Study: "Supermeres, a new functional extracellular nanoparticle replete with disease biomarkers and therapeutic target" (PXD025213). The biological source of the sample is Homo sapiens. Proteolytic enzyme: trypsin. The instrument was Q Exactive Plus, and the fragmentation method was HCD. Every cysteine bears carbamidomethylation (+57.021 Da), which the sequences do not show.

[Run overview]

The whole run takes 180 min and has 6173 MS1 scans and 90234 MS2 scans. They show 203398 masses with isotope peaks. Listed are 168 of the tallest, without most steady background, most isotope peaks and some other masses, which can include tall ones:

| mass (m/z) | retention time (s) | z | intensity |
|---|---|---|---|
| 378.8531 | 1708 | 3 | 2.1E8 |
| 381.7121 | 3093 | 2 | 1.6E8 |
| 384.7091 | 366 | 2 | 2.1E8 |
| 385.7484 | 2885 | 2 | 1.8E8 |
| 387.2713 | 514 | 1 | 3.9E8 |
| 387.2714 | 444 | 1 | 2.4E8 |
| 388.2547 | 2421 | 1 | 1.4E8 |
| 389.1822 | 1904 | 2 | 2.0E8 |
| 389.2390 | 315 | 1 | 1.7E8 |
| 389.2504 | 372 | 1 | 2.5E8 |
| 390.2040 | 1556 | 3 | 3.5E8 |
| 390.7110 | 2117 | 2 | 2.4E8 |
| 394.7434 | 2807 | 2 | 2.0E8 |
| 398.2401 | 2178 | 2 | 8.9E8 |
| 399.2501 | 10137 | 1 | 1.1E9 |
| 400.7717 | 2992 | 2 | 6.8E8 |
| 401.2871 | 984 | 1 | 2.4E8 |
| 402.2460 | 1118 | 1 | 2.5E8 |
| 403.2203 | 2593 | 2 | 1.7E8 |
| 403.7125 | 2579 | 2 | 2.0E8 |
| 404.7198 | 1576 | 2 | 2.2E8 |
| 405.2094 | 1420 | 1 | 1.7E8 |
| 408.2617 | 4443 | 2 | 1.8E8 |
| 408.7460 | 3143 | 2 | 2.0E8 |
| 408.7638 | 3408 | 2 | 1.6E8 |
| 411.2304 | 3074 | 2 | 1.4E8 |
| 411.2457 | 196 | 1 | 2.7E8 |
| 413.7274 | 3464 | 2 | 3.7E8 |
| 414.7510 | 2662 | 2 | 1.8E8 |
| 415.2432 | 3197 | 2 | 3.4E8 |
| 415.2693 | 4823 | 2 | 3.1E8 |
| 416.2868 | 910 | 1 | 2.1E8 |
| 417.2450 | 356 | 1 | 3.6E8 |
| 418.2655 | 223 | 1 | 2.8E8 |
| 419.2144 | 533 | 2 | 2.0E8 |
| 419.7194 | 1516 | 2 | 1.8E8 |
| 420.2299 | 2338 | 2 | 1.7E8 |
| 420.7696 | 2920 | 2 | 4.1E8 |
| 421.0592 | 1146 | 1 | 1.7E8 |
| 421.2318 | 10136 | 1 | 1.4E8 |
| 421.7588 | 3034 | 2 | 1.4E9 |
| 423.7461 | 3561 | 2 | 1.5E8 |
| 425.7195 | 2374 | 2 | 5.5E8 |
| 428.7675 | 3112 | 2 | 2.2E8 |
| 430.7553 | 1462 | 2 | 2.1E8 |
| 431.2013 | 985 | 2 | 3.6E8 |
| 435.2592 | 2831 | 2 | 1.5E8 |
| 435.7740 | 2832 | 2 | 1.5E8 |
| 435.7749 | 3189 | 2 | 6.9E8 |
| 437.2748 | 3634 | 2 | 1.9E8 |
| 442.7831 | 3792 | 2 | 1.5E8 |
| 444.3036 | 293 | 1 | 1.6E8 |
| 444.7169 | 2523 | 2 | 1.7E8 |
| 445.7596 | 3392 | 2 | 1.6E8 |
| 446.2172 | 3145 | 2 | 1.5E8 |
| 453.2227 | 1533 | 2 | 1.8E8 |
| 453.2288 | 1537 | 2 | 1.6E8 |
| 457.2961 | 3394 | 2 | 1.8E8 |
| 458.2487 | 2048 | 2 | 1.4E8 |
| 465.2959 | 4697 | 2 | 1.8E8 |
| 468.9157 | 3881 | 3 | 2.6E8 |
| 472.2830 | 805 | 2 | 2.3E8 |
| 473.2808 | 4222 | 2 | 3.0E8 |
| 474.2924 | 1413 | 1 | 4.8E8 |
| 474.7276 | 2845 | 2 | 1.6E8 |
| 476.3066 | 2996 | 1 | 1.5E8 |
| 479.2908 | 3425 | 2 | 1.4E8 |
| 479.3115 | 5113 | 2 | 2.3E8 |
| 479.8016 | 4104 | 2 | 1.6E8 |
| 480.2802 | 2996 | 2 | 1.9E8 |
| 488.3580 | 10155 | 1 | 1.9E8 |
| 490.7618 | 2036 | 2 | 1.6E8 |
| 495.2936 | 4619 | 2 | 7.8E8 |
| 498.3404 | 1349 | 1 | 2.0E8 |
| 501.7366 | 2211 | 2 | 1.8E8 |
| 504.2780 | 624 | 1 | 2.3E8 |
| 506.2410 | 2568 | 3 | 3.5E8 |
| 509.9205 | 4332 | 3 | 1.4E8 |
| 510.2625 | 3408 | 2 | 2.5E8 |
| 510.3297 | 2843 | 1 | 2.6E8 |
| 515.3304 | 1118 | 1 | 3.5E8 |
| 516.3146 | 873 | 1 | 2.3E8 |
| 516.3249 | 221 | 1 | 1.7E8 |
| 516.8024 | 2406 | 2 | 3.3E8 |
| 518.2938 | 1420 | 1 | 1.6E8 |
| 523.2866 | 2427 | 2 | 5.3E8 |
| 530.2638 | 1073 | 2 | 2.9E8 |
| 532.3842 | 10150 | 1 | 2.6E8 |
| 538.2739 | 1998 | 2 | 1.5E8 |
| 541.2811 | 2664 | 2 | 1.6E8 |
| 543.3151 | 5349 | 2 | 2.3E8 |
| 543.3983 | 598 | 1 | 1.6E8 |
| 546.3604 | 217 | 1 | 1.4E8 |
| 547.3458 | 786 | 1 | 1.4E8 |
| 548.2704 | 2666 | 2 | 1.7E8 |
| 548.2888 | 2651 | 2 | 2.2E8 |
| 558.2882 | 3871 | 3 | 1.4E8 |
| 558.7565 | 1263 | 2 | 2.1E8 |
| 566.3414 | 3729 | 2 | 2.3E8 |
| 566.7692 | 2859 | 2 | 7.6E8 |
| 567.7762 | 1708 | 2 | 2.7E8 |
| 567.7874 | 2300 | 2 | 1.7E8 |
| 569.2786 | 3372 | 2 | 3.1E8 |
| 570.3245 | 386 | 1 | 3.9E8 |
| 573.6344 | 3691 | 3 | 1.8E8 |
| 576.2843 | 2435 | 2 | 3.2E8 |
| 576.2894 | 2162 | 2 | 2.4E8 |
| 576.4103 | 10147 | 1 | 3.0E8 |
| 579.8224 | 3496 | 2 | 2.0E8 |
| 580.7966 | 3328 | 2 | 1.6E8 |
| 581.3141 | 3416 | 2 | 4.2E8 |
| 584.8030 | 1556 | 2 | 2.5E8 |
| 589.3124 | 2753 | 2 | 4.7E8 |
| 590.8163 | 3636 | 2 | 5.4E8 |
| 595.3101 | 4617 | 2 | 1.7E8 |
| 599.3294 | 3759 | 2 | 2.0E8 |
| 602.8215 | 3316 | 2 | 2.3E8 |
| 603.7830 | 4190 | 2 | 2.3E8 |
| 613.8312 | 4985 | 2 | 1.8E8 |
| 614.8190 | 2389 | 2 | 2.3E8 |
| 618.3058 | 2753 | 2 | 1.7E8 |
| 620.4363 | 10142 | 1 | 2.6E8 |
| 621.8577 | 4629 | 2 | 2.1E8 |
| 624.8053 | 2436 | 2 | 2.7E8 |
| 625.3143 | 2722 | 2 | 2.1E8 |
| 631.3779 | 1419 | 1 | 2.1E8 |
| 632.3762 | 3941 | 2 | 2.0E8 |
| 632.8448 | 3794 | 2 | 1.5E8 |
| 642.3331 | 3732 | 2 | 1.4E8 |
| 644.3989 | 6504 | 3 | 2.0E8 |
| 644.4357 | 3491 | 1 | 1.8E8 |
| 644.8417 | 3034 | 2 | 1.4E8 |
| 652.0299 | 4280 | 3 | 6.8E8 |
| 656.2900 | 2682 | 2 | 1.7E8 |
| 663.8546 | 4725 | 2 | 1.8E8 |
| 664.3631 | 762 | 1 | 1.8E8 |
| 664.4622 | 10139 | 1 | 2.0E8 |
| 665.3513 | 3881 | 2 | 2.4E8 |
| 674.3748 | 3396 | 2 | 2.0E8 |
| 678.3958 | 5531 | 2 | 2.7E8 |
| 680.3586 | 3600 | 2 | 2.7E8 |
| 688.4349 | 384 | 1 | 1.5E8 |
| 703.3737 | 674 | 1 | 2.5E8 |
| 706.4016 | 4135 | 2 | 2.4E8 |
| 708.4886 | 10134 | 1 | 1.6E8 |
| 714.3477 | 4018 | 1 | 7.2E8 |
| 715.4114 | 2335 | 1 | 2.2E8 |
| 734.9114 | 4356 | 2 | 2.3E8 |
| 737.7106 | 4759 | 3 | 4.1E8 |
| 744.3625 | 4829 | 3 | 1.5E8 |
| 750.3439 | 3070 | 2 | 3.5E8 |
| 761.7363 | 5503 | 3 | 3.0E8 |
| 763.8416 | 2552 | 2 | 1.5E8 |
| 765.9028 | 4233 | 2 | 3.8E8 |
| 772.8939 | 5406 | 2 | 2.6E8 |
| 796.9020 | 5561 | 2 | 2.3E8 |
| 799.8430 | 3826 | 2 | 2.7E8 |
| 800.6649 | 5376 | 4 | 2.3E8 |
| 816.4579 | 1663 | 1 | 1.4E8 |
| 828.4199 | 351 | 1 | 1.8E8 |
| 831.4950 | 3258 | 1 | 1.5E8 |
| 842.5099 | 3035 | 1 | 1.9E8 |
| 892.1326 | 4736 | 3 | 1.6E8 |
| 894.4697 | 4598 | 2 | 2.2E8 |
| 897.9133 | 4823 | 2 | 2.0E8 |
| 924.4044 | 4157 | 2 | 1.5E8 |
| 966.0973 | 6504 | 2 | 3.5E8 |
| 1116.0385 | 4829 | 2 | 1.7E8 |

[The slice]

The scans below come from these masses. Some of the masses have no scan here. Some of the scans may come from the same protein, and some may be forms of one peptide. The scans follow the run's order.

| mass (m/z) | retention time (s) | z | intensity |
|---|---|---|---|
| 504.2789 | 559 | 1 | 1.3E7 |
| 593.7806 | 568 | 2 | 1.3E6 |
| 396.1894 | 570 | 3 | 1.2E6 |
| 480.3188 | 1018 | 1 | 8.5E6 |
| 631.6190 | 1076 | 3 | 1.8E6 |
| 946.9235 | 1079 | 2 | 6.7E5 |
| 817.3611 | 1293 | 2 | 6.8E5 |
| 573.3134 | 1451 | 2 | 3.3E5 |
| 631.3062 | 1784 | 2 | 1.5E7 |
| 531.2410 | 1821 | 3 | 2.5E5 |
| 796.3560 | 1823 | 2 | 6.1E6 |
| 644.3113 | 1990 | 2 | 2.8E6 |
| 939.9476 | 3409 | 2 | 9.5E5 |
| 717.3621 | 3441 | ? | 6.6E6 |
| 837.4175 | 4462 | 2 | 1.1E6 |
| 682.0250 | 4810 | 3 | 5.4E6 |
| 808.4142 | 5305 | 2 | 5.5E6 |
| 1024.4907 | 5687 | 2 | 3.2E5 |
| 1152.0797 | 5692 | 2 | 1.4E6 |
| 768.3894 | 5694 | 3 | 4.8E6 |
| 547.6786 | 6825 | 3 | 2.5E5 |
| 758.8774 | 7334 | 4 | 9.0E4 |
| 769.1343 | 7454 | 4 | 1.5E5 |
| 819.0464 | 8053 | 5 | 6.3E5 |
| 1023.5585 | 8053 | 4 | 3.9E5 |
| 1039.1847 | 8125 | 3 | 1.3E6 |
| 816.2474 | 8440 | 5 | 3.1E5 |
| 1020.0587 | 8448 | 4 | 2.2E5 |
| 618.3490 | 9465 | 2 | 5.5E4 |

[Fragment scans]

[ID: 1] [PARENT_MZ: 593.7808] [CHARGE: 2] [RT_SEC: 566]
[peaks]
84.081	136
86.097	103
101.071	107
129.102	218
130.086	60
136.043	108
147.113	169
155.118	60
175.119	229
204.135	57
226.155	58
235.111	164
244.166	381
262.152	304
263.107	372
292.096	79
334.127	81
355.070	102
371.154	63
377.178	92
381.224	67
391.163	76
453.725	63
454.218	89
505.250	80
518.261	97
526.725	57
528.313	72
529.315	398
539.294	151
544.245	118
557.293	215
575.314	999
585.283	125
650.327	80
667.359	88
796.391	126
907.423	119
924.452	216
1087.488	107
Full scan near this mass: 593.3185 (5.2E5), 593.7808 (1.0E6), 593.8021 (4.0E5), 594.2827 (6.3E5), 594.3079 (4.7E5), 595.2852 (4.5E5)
Peak identities: y1 +K 147.113, y2 +P 244.166, y3 +H 381.224, y5 +GT 539.294, y6 +Q 667.359, y7 +E 796.391, y8 +Q 924.452, y9 +M[Dioxidation] 1087.488, y9 2+ 544.245, b2 +VM[Dioxidation] 263.107, b3 +Q 391.163, y1-H2O 129.102, y1-NH3 130.086, y2-H2O 226.155, y6-NH3 650.327, y8-NH3 907.423, y8-H2O 2+ 453.725, y8-NH3 2+ 454.218, a2 235.111, K-NH3 immonium 84.081, Q immonium 101.071
Likeliest peptide: VM[Dioxidation]QEQGTHPK (probable)

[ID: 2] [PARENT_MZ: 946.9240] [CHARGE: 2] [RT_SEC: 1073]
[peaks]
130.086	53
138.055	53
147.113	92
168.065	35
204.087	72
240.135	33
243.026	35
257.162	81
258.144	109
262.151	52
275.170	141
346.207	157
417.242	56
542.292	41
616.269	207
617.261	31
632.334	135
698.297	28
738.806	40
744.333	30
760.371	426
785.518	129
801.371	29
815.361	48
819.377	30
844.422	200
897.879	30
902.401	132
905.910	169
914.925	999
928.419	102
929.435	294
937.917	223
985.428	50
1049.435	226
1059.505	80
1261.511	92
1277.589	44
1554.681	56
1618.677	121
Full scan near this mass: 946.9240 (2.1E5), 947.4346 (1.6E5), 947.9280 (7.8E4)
Peak identities: y1 +K 147.113, y2 +Q 275.170, y3 +A 346.207, y4 +A 417.242, y6 +NT 632.334, y8 +PD 844.422, y12 1277.589, b5 616.269, b6 +Q 744.333, b7 +A 815.361, b8 +S 902.401, b9 +M[Oxidation] 1049.435, b11 +PD 1261.511, b13 2+ +NT 738.806, b15 +AA 1618.677, y1-NH3 130.086, y2-H2O 257.162, y2-NH3 258.144, b9-CH4SO 985.428, b15-CH4SO 1554.681, precursor-CH4SO 2+ 914.925, precursor-H2O 2+ 937.917
Likeliest peptide: ERNTDQASM[Oxidation]PDNTAAQK (secure)

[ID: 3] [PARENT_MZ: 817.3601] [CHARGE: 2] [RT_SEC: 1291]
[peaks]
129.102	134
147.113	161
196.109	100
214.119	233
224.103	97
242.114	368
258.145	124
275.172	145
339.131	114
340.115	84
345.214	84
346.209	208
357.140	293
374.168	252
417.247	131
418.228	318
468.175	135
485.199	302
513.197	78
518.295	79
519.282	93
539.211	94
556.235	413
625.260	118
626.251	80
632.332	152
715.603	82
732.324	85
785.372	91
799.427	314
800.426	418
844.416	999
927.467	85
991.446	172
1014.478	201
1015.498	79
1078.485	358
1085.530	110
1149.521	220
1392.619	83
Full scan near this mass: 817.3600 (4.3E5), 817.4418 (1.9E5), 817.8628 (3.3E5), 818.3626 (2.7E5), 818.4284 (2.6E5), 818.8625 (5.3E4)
Compared with scan 2, the neutral mass is about 259.13 Da lighter. Recurring here: that scan's y1, y2, y3, y4, y6 and y8. Moved by the same mass: scan 2's b5 to 357.140 (b3 here), b6 to 485.199 (b4 here), b7 to 556.235 (b5 here).
Peak identities: y1 +K 147.113, y2 +Q 275.172, y3 +A 346.209, y4 +A 417.247, y5 +T 518.295, y6 +N 632.332, y8 +PD 844.416, y9 +M[Oxidation] 991.446, y10 +S 1078.485, y11 +A 1149.521, y13 +DQ 1392.619, b2 +[Delta:H(2)C(2)]-NT 242.114, b3 +D 357.140, b4 +Q 485.199, b5 +A 556.235, y1-H2O 129.102, y2-NH3 258.145, b2-H2O 224.103, b3-H2O 339.131, b3-NH3 340.115, b4-NH3 468.175, b5-NH3 539.211, b6-H2O 625.260, a2 214.119
Likeliest peptide: [Delta:H(2)C(2)]-NTDQASM[Oxidation]PDNTAAQK (uncertain)

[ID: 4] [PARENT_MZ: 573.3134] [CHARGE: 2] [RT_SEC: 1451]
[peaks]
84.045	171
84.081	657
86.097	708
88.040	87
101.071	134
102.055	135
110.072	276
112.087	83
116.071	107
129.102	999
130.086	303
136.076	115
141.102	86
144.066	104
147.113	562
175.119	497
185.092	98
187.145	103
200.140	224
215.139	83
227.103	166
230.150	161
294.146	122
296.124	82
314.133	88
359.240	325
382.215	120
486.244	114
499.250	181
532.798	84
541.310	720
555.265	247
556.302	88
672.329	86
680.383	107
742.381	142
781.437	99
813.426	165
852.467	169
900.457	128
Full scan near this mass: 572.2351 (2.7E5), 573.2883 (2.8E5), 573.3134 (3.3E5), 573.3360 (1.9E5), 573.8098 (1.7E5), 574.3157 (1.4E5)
Peak identities: y1 +K 147.113, y2 +M[Oxidation] 294.146, b5 680.383, b6 +T 781.437, b7 +A 852.467, y1-H2O 129.102, y1-NH3 130.086, y2-CH4SO 230.150, b6-H2O 2+ 382.215, precursor-CH4SO 2+ 541.310, Q-NH3 immonium 84.045, K-NH3 immonium 84.081, L/I immonium 86.097, Q immonium 101.071, R-NH3 immonium 112.087
Likeliest peptide: [Delta:H(2)C(2)]-RQQQLTAM[Oxidation]K (uncertain)

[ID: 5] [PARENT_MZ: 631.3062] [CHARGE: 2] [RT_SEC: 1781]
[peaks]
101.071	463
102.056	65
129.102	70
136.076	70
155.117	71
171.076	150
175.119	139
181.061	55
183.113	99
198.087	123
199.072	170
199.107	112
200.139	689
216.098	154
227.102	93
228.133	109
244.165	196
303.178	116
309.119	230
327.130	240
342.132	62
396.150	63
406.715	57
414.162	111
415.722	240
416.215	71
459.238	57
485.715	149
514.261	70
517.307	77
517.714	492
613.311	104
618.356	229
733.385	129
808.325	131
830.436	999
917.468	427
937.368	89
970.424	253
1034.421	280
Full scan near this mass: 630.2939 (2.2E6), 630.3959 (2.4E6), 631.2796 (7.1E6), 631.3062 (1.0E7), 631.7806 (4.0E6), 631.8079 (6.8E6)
Peak identities: y1 +R 175.119, y2 +Q 303.178, y4 +TI 517.307, y5 +T 618.356, y6 +D 733.385, y7 +P 830.436, y7 2+ 415.722, y8 +S 917.468, y8 2+ 459.238, y7-H2O 2+ 406.715, y9-H2O 2+ 514.261, b2-H2O 199.072, b3-H2O 327.130, b4-H2O 414.162, a1 102.056, internal-SQ-H2O 198.087, internal-SQ 216.098, Q immonium 101.071
Likeliest peptide: ESQSPDTTIQR (secure)

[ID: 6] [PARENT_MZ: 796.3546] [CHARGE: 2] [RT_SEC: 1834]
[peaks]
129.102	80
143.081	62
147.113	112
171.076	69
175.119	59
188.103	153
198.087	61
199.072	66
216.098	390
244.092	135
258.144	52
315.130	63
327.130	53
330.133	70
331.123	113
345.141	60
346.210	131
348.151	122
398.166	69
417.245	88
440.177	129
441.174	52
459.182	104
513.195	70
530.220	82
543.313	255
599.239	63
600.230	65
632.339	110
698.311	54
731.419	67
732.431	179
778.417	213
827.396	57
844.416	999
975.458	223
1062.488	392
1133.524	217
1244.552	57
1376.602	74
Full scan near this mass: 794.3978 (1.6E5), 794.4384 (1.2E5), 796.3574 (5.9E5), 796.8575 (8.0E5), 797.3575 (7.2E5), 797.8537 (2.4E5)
Against scan 2, this peptide measures about 301.14 Da lighter. The peaks in common include scan 2's y1, y3, y4, y6 and y8.
Peak identities: y1 +K 147.113, y3 +AQ 346.210, y4 +A 417.245, y6 +NT 632.339, y8 +PD 844.416, y9 +M 975.458, y10 +S 1062.488, y11 +A 1133.524, y13 +DQ 1376.602, b2 +NT 216.098, b3 +D 331.123, b4 +Q 459.182, b5 +A 530.220, y1-H2O 129.102, y2-NH3 258.144, y8-NH3 827.396, y12-NH3 1244.552, b2-H2O 198.087, b2-NH3 199.072, b4-H2O 441.174, b5-NH3 513.195, b6-H2O 599.239, b6-NH3 600.230, a2 188.103, internal-AA 143.081, internal-DQ 244.092, internal-DQA 315.130, internal-PDN 327.130, internal-TDQ 345.141
Likeliest peptide: NTDQASMPDNTAAQK (secure)

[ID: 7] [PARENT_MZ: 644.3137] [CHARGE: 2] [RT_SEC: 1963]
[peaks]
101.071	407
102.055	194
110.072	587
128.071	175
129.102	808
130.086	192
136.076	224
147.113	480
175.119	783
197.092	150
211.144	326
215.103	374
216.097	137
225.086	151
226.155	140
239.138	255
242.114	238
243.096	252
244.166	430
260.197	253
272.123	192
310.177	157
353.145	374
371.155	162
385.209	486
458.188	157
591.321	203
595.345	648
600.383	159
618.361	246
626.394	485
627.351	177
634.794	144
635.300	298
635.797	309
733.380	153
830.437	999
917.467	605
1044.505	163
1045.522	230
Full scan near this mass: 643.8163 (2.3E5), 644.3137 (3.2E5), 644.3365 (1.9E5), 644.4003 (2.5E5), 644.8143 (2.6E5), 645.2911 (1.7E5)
Relative to scan 5, the neutral mass is about 26.02 Da heavier. The peaks in common include that scan's y1, y5, y6, y7 and y8.
Peak identities: y1 +R 175.119, y5 618.361, y6 +D 733.380, y7 +P 830.437, y8 +S 917.467, y9 +Q 1045.522, b2 +[Delta:H(2)C(2)]-ES 243.096, b3 +Q 371.155, b4 +S 458.188, b2-H2O 225.086, b3-H2O 353.145, a1 128.071, a2 215.103, precursor-H2O 2+ 635.300, precursor-NH3 2+ 635.797, internal-SQ 216.097, Q immonium 101.071, E immonium 102.055
Likeliest peptide: [Delta:H(2)C(2)]-ESQSPDTTIQR (probable)

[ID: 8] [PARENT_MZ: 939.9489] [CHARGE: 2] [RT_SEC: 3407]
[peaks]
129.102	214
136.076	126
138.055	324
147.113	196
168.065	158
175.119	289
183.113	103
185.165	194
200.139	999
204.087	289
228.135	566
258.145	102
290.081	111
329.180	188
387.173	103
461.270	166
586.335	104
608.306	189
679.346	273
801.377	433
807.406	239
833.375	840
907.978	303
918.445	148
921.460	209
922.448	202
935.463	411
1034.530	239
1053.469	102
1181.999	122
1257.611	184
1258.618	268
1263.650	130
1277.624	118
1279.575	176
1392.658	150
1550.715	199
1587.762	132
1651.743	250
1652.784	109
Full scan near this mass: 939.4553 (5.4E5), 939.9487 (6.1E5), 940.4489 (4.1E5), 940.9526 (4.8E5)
Peak identities: y1 +K 147.113, y4 +NSL 461.270, y5 +M[Oxidation] 608.306, y6 +A 679.346, y7 +Q 807.406, y8 +Q 935.463, y9 +V 1034.530, y11 +DQ 1277.624, y12 +D 1392.658, y14 +GT 1550.715, y15 +T 1651.743, b2 +NI 228.135, b3 +T 329.180, y1-H2O 129.102, y8-NH3 918.445, y15-CH4SO 1587.762, a2 200.139
Likeliest peptide: NITGTDDQVQQAM[Oxidation]NSLK (secure)

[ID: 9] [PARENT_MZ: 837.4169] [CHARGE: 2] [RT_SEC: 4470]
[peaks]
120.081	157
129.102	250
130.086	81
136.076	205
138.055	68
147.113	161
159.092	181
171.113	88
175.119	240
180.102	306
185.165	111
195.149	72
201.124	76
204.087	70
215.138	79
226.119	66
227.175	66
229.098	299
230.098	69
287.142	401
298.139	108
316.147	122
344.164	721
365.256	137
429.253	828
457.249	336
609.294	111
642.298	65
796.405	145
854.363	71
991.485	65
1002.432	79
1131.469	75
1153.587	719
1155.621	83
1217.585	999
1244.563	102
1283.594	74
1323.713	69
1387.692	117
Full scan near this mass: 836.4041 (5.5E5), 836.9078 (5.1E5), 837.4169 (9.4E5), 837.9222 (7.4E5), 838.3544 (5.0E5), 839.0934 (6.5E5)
Peak identities: y1 +R 175.119, y8 991.485, y10 +PE 1217.585, y10 2+ 609.294, y12 +GI 1387.692, b2 +[Acetyl]-IM 287.142, b3 +G 344.164, b4 +I 457.249, y10-CH4SO 1153.587, a4 429.253
Likeliest peptide: [Acetyl]-IMGIPEEEQM[Oxidation]GLLR (outside chance)

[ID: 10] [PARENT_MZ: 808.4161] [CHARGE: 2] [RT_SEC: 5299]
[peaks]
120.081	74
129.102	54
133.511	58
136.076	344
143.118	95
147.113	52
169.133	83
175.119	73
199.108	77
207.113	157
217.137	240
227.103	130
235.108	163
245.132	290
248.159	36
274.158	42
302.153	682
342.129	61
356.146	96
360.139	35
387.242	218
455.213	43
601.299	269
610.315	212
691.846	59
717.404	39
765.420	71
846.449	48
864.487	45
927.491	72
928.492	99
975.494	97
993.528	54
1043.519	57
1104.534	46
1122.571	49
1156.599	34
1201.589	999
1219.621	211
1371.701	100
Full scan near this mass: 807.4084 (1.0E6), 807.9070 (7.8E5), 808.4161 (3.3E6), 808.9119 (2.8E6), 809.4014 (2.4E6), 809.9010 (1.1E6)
Peak identities: y1 +R 175.119, y6 717.404, y7 +E 846.449, y8 +E 975.494, y9 +E 1104.534, y10 +P 1201.589, y10 2+ 601.299, y12 +GI 1371.701, b2 +IM 245.132, b3 +G 302.153, a2 217.137, a3 274.158, internal-PE-CO 199.108, internal-PE 227.103, internal-PEE 356.146
Likeliest peptide: IMGIPEEEQMGLLR (secure)
Further peaks fit a co-eluting peptide: SFYPEEVSSMVLTK, charge 2, m/z 808.90; its peaks: y1 147.113, b2 235.108, y2 248.159, y7 765.420, y8 864.487, y9 993.528, y10 1122.571, y11 1219.621

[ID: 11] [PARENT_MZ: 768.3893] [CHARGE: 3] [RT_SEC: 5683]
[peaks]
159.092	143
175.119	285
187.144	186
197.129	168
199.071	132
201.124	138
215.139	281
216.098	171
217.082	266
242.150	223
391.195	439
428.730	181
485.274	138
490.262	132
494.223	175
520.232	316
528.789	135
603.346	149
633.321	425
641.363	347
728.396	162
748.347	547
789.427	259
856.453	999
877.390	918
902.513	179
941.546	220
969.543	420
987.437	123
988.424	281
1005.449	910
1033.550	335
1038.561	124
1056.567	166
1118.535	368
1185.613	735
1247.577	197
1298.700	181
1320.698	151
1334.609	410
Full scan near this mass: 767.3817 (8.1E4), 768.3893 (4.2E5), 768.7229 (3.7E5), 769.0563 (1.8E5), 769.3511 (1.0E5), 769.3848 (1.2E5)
Peak identities: y1 +R 175.119, y3 +SE 391.195, y4 +E 520.232, y5 +L 633.321, y6 +D 748.347, y7 +E 877.390, y8 +Q 1005.449, y9 +L 1118.535, y10 +E 1247.577, y11 +S 1334.609, b5 641.363, b6 +S 728.396, b7 +Q 856.453, b7 2+ 428.730, b8 +I 969.543, b8 2+ 485.274, b9 +S 1056.567, b9 2+ 528.789, b10 +E 1185.613, b11 +L 1298.700, y8-H2O 987.437, y8-NH3 988.424, y8-H2O 2+ 494.223, b9-H2O 1038.561, a8 941.546, internal-ES-H2O 199.071, internal-IS 201.124, internal-SQ 216.098, internal-ES 217.082, internal-QI 242.150
Likeliest peptide: IRELESQISELQEDLESER (secure)

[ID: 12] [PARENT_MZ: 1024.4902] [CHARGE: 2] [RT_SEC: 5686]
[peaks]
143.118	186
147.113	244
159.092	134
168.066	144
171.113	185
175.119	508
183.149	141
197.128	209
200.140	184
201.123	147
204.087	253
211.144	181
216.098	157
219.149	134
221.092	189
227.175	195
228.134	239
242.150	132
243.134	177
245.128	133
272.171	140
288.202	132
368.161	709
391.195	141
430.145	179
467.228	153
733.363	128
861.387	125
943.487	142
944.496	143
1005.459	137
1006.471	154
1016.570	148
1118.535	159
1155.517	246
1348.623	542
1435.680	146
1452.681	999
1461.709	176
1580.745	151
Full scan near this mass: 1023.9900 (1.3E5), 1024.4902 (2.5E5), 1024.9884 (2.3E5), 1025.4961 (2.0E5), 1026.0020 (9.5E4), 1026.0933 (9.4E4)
Peak identities: y1 +R 175.119, y3 +SE 391.195, y8 1005.459, y9 +L 1118.535, y11 +SE[Methyl] 1348.623, y12 +I 1461.709, b2 +EL 243.134, y8 isotope 1006.471
Likeliest peptide: ELESQISE[Methyl]LQEDLESER (uncertain)

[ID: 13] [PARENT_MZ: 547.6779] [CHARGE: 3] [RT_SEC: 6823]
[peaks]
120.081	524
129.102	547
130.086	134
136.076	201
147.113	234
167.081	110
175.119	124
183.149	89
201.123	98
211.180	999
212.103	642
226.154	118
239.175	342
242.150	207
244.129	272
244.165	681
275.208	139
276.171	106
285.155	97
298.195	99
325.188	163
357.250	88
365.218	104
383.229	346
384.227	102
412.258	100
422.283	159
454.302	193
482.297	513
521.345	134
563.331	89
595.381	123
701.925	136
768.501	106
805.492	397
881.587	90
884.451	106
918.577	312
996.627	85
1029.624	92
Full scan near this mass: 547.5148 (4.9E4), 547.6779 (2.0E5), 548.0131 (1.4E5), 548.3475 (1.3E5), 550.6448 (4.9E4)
Peak identities: y1 +K 147.113, y2 +K 275.208, y4 +VF 521.345, y7 +GNI 805.492, y8 +L 918.577, y13 2+ 701.925, b2 +[Delta:H(2)C(2)]-VI 239.175, b4 +SG 383.229, b5 +V 482.297, b6 +L 595.381, y1-H2O 129.102, y1-NH3 130.086, b4-H2O 365.218, a2 211.180, a5 454.302, internal-IS 201.123, internal-LQ 242.150, internal-SGV 244.129, internal-FK 276.171, internal-LGN 285.155, internal-GNIV 384.227, internal-LQLG 412.258, F immonium 120.081
Likeliest peptide: [Delta:H(2)C(2)]-VISGVLQLGNIVFKK (probable)

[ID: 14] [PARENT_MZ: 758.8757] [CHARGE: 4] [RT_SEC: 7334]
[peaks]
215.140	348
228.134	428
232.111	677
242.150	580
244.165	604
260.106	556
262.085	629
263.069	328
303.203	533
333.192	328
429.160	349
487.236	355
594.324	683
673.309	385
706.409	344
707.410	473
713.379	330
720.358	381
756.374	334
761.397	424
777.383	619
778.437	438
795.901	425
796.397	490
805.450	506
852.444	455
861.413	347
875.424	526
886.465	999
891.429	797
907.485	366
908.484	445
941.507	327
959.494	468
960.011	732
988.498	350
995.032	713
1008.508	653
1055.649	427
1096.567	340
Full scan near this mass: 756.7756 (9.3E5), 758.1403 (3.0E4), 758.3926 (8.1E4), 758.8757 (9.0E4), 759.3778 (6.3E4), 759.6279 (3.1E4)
Peak identities: y2 +WK 333.192, y7 908.484, y13 2+ 795.901, y14 2+ +L 852.444, y16 2+ +TL 959.494, y17 2+ +A 995.032, b2 +NM[Oxidation] 262.085, y13 2+ isotope 796.397
Likeliest peptide: NM[Oxidation]DPLN[Deamidated]DNIATLLHQSSDKFVSELWK (outside chance); else NM[Oxidation]DPLNDN[Deamidated]IATLLHQSSDKFVSELWK (outside chance); else NM[Oxidation]DPLNDNIATLLHQSSDKFVSELWK at M+1 (outside chance); else N[Deamidated]M[Oxidation]DPLNDNIATLLHQSSDKFVSELWK (outside chance)

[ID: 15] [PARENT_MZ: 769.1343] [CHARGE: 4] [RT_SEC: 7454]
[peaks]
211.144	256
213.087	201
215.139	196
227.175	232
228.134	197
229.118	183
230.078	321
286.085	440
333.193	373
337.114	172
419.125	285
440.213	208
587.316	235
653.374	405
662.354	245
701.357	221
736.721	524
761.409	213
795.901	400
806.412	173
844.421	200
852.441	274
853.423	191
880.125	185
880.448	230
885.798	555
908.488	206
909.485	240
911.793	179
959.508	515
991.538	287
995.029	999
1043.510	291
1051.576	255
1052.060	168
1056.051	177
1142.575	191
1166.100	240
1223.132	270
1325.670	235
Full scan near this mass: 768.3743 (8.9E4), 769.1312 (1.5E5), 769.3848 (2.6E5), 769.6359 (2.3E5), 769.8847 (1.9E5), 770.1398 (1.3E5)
Peak identities: y2 +WK 333.193, y5 +SEL 662.354, y7 +FV 908.488, y11 1325.670, y13 2+ +HQ 795.901, y14 2+ +L 852.441, y16 2+ +TL 959.508, y17 2+ +A 995.029, y18 2+ +I 1051.576, y20 2+ +DN 1166.100, y21 2+ +N 1223.132, y23 3+ +PL 885.798, b3 +[Acetyl]-NM[Oxidation]D 419.125, b2-H2O 286.085, internal-PL 211.144, internal-DP 213.087, internal-TL 215.139, internal-LL 227.175, internal-LN 228.134, internal-ND 230.078, internal-DPLN 440.213
Likeliest peptide: [Acetyl]-NM[Oxidation]DPLNDNIATLLHQSSDKFVSELWK (favoured)

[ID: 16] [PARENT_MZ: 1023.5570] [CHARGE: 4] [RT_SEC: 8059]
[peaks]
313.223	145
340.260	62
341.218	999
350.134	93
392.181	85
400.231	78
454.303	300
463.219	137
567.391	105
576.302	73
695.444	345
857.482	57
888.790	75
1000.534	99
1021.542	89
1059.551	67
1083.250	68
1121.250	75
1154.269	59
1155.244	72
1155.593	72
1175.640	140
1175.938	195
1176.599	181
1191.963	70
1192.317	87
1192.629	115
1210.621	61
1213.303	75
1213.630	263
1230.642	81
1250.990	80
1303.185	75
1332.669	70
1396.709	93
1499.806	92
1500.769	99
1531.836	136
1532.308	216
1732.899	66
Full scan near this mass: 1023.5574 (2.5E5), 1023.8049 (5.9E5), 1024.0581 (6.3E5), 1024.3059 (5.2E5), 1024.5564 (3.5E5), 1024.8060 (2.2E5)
Peak identities: y6 695.444, y14 1732.899, y22 2+ 1303.185, y27 3+ 1021.542, y30 3+ +DAI 1121.250, y32 3+ +LY 1213.303, y33 3+ +I 1250.990, b3 +NLL 341.218, b4 +I 454.303, b5 +L 567.391, y10-NH3 1213.630, a3 313.223, internal-LLI 340.260, internal-YDA 350.134, internal-LYD 392.181, internal-LYDA 463.219
Likeliest peptide: NLLILYDAIGTLADSVGHHLNKPEYIQM[Oxidation]LM[Oxidation]PPLIQK (probable)

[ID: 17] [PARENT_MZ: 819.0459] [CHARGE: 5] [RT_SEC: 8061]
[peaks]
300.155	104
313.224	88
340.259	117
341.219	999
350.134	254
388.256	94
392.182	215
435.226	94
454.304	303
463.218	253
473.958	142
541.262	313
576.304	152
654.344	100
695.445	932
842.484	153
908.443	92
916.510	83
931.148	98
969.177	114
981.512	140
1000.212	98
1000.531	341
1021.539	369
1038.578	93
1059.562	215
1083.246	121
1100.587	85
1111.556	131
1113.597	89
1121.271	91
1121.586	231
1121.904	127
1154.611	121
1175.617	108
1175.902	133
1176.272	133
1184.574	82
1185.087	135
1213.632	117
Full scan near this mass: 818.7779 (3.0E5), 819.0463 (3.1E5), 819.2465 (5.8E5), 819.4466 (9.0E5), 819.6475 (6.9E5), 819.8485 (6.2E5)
Same neutral mass as scan 16, at another charge and at about the same time. Recurring here: scan 16's b3, b4, y6 and y27 3+.
Peak identities: y3 +IQK 388.256, y6 +PPL 695.445, y7 +M[Oxidation] 842.484, y24 3+ 931.148, y27 3+ +GTL 1021.539, b3 +NLL 341.219, b4 +I 454.304, b8 916.510, y10-NH3 1213.632, a3 313.224, internal-DAI 300.155, internal-LLI 340.259, internal-YDA 350.134, internal-LYD 392.182, internal-LYDA 463.218
Likeliest peptide: NLLILYDAIGTLADSVGHHLNKPEYIQM[Oxidation]LM[Oxidation]PPLIQK (probable)

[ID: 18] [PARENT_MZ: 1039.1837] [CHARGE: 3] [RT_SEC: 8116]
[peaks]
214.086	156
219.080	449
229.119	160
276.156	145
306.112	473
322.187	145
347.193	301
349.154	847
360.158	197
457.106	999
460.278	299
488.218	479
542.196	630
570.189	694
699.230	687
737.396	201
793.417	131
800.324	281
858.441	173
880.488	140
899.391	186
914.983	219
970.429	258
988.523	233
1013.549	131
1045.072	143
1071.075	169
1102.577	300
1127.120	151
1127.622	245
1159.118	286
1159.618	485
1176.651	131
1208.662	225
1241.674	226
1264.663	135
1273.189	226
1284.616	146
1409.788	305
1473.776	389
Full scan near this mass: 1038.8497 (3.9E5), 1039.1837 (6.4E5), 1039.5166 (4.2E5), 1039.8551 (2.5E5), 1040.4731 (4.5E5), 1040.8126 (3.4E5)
Peak identities: no ion series assigned
Likeliest peptide: unidentified

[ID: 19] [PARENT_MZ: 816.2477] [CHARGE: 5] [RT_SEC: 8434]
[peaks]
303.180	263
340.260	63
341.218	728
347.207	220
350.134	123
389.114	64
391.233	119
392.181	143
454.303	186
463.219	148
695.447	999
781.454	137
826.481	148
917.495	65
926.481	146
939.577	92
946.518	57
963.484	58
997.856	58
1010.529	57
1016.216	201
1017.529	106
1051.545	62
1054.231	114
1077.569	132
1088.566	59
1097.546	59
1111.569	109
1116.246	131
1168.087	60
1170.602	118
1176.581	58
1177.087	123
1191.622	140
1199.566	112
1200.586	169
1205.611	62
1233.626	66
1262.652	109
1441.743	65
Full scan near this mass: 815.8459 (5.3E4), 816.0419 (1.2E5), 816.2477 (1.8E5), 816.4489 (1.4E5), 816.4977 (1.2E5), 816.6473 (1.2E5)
Peak identities: y6 695.447, y7 +M 826.481, y8 +L 939.577, y27 3+ 1016.216, y29 3+ +AI 1077.569, b3 +NLL 341.218, b4 +I 454.303, internal-LLI 340.260, internal-YDA 350.134, internal-LYD 392.181, internal-LYDA 463.219
Likeliest peptide: NLLILYDAIGTLADSVGHHLNKPEYIQM[Oxidation]LMPPLIQK at M+2 (uncertain); else NLLILYDAIGTLADSVGHHLN[Deamidated]KPEYIQM[Oxidation]LMPPLIQK at M+1 (outside chance)
The extra dalton could be deamidation or an isotope peak.

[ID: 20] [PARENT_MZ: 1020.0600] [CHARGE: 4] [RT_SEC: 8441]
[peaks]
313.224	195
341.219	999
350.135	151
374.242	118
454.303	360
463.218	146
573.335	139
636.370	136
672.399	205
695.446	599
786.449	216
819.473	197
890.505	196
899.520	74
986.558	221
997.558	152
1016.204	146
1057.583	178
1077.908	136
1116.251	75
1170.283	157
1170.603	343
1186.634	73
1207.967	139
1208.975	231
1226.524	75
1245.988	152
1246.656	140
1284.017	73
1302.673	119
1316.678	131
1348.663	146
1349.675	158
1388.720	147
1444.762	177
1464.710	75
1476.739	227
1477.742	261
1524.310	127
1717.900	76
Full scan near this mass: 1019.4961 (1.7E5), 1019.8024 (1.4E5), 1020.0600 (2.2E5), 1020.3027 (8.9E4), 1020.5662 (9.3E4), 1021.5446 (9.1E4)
Peak identities: y6 695.446, y25 2+ 1444.762, y27 3+ +GT 1016.204, y32 3+ 1207.967, b3 +NLL 341.219, b4 +I 454.303, a3 313.224, internal-YDA 350.135, internal-LYDA 463.218
Likeliest peptide: NLLILYDAIGTLADSVGHHLNKPEYIQM[Oxidation]LMPPLIQK at M+2 (outside chance); else NLLILYDAIGTLADSVGHHLNKPEYIQ[Deamidated]M[Oxidation]LMPPLIQK at M+1 (outside chance); else NLLILYDAIGTLADSVGHHLNKPEYIQMLM[Oxidation]PPLIQK at M+2 (outside chance); else NLLILYDAIGTLADSVGHHLN[Deamidated]KPEYIQM[Oxidation]LMPPLIQK at M+1 (outside chance)

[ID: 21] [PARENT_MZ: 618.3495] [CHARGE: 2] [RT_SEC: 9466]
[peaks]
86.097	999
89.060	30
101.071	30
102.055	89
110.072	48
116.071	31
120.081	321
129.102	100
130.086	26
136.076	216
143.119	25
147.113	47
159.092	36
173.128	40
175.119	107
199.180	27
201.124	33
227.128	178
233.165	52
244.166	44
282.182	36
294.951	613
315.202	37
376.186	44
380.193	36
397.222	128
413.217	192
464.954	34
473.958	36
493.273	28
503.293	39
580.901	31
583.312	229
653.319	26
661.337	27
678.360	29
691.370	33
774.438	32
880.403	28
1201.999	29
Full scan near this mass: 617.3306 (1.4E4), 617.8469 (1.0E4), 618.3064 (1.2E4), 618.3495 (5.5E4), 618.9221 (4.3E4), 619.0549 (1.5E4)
Peak identities: no ion series assigned
Likeliest peptide: unknown

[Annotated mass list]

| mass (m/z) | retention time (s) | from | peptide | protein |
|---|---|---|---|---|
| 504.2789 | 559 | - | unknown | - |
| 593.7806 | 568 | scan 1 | VM[Dioxidation]QEQGTHPK | MYH9 |
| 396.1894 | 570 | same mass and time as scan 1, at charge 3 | VM[Dioxidation]QEQGTHPK | MYH9 |
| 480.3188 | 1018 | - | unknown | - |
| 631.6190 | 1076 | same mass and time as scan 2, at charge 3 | ERNTDQASM[Oxidation]PDNTAAQK | MYH9 (or a close relative) |
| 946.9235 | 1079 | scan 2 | ERNTDQASM[Oxidation]PDNTAAQK | MYH9 (or a close relative) |
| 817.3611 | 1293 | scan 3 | [Delta:H(2)C(2)]-NTDQASM[Oxidation]PDNTAAQK (uncertain) | MYH9 (or a close relative), if the peptide is right |
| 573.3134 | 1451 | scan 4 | [Delta:H(2)C(2)]-RQQQLTAM[Oxidation]K (uncertain) | MYH9 (or a close relative), if the peptide is right |
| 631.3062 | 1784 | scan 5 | ESQSPDTTIQR | TNPO1 |
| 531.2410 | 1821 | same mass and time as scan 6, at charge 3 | NTDQASMPDNTAAQK | MYH9 (or a close relative) |
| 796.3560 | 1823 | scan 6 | NTDQASMPDNTAAQK | MYH9 (or a close relative) |
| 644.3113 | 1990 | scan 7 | [Delta:H(2)C(2)]-ESQSPDTTIQR | TNPO1 |
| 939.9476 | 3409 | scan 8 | NITGTDDQVQQAM[Oxidation]NSLK | PUS7 |
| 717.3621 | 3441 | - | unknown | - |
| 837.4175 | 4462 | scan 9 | [Acetyl]-IMGIPEEEQM[Oxidation]GLLR (only a guess) | MYH9, if the peptide is right |
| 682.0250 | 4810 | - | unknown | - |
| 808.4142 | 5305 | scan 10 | IMGIPEEEQMGLLR | MYH9 |
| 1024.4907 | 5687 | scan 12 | ELESQISE[Methyl]LQEDLESER (only a guess) | MYH9, if the peptide is right |
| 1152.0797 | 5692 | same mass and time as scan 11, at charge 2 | IRELESQISELQEDLESER | MYH9 |
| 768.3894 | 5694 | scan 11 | IRELESQISELQEDLESER | MYH9 |
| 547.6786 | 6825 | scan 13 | [Delta:H(2)C(2)]-VISGVLQLGNIVFKK | MYH9 |
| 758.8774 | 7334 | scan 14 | NM[Oxidation]DPLN[Deamidated]DNIATLLHQSSDKFVSELWK (modification uncertain) | MYH9 |
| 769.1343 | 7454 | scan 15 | [Acetyl]-NM[Oxidation]DPLNDNIATLLHQSSDKFVSELWK (uncertain) | MYH9, if the peptide is right |
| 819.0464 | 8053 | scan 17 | NLLILYDAIGTLADSVGHHLNKPEYIQM[Oxidation]LM[Oxidation]PPLIQK | TNPO1 |
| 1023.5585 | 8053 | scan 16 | NLLILYDAIGTLADSVGHHLNKPEYIQM[Oxidation]LM[Oxidation]PPLIQK | TNPO1 |
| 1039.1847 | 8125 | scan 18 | unknown | - |
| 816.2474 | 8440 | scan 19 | NLLILYDAIGTLADSVGHHLNKPEYIQM[Oxidation]LMPPLIQK at M+2 (only a guess) | TNPO1, if the peptide is right |
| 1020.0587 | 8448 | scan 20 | NLLILYDAIGTLADSVGHHLNKPEYIQM[Oxidation]LMPPLIQK at M+2 (only a guess) | TNPO1, if the peptide is right |
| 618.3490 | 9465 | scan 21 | unknown | - |

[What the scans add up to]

- Scans 1, 2, 6, 10, 11, 13 and 14: 7 peptides of Myosin-9 (MYH9, P35579). These scans cover residues 328-373, 546-555, 588-613 and 1106-1124 of its 1960 residues. 2 of the peptides could also come from a close relative. Scans 3, 4, 9, 12 and 15 may belong here too.
- Scans 5, 7, 16 and 17: 2 peptides of Transportin-1 (TNPO1, Q92973). These scans cover residues 29-39 and 545-580 of its 898 residues. Scans 19 and 20 may belong here too.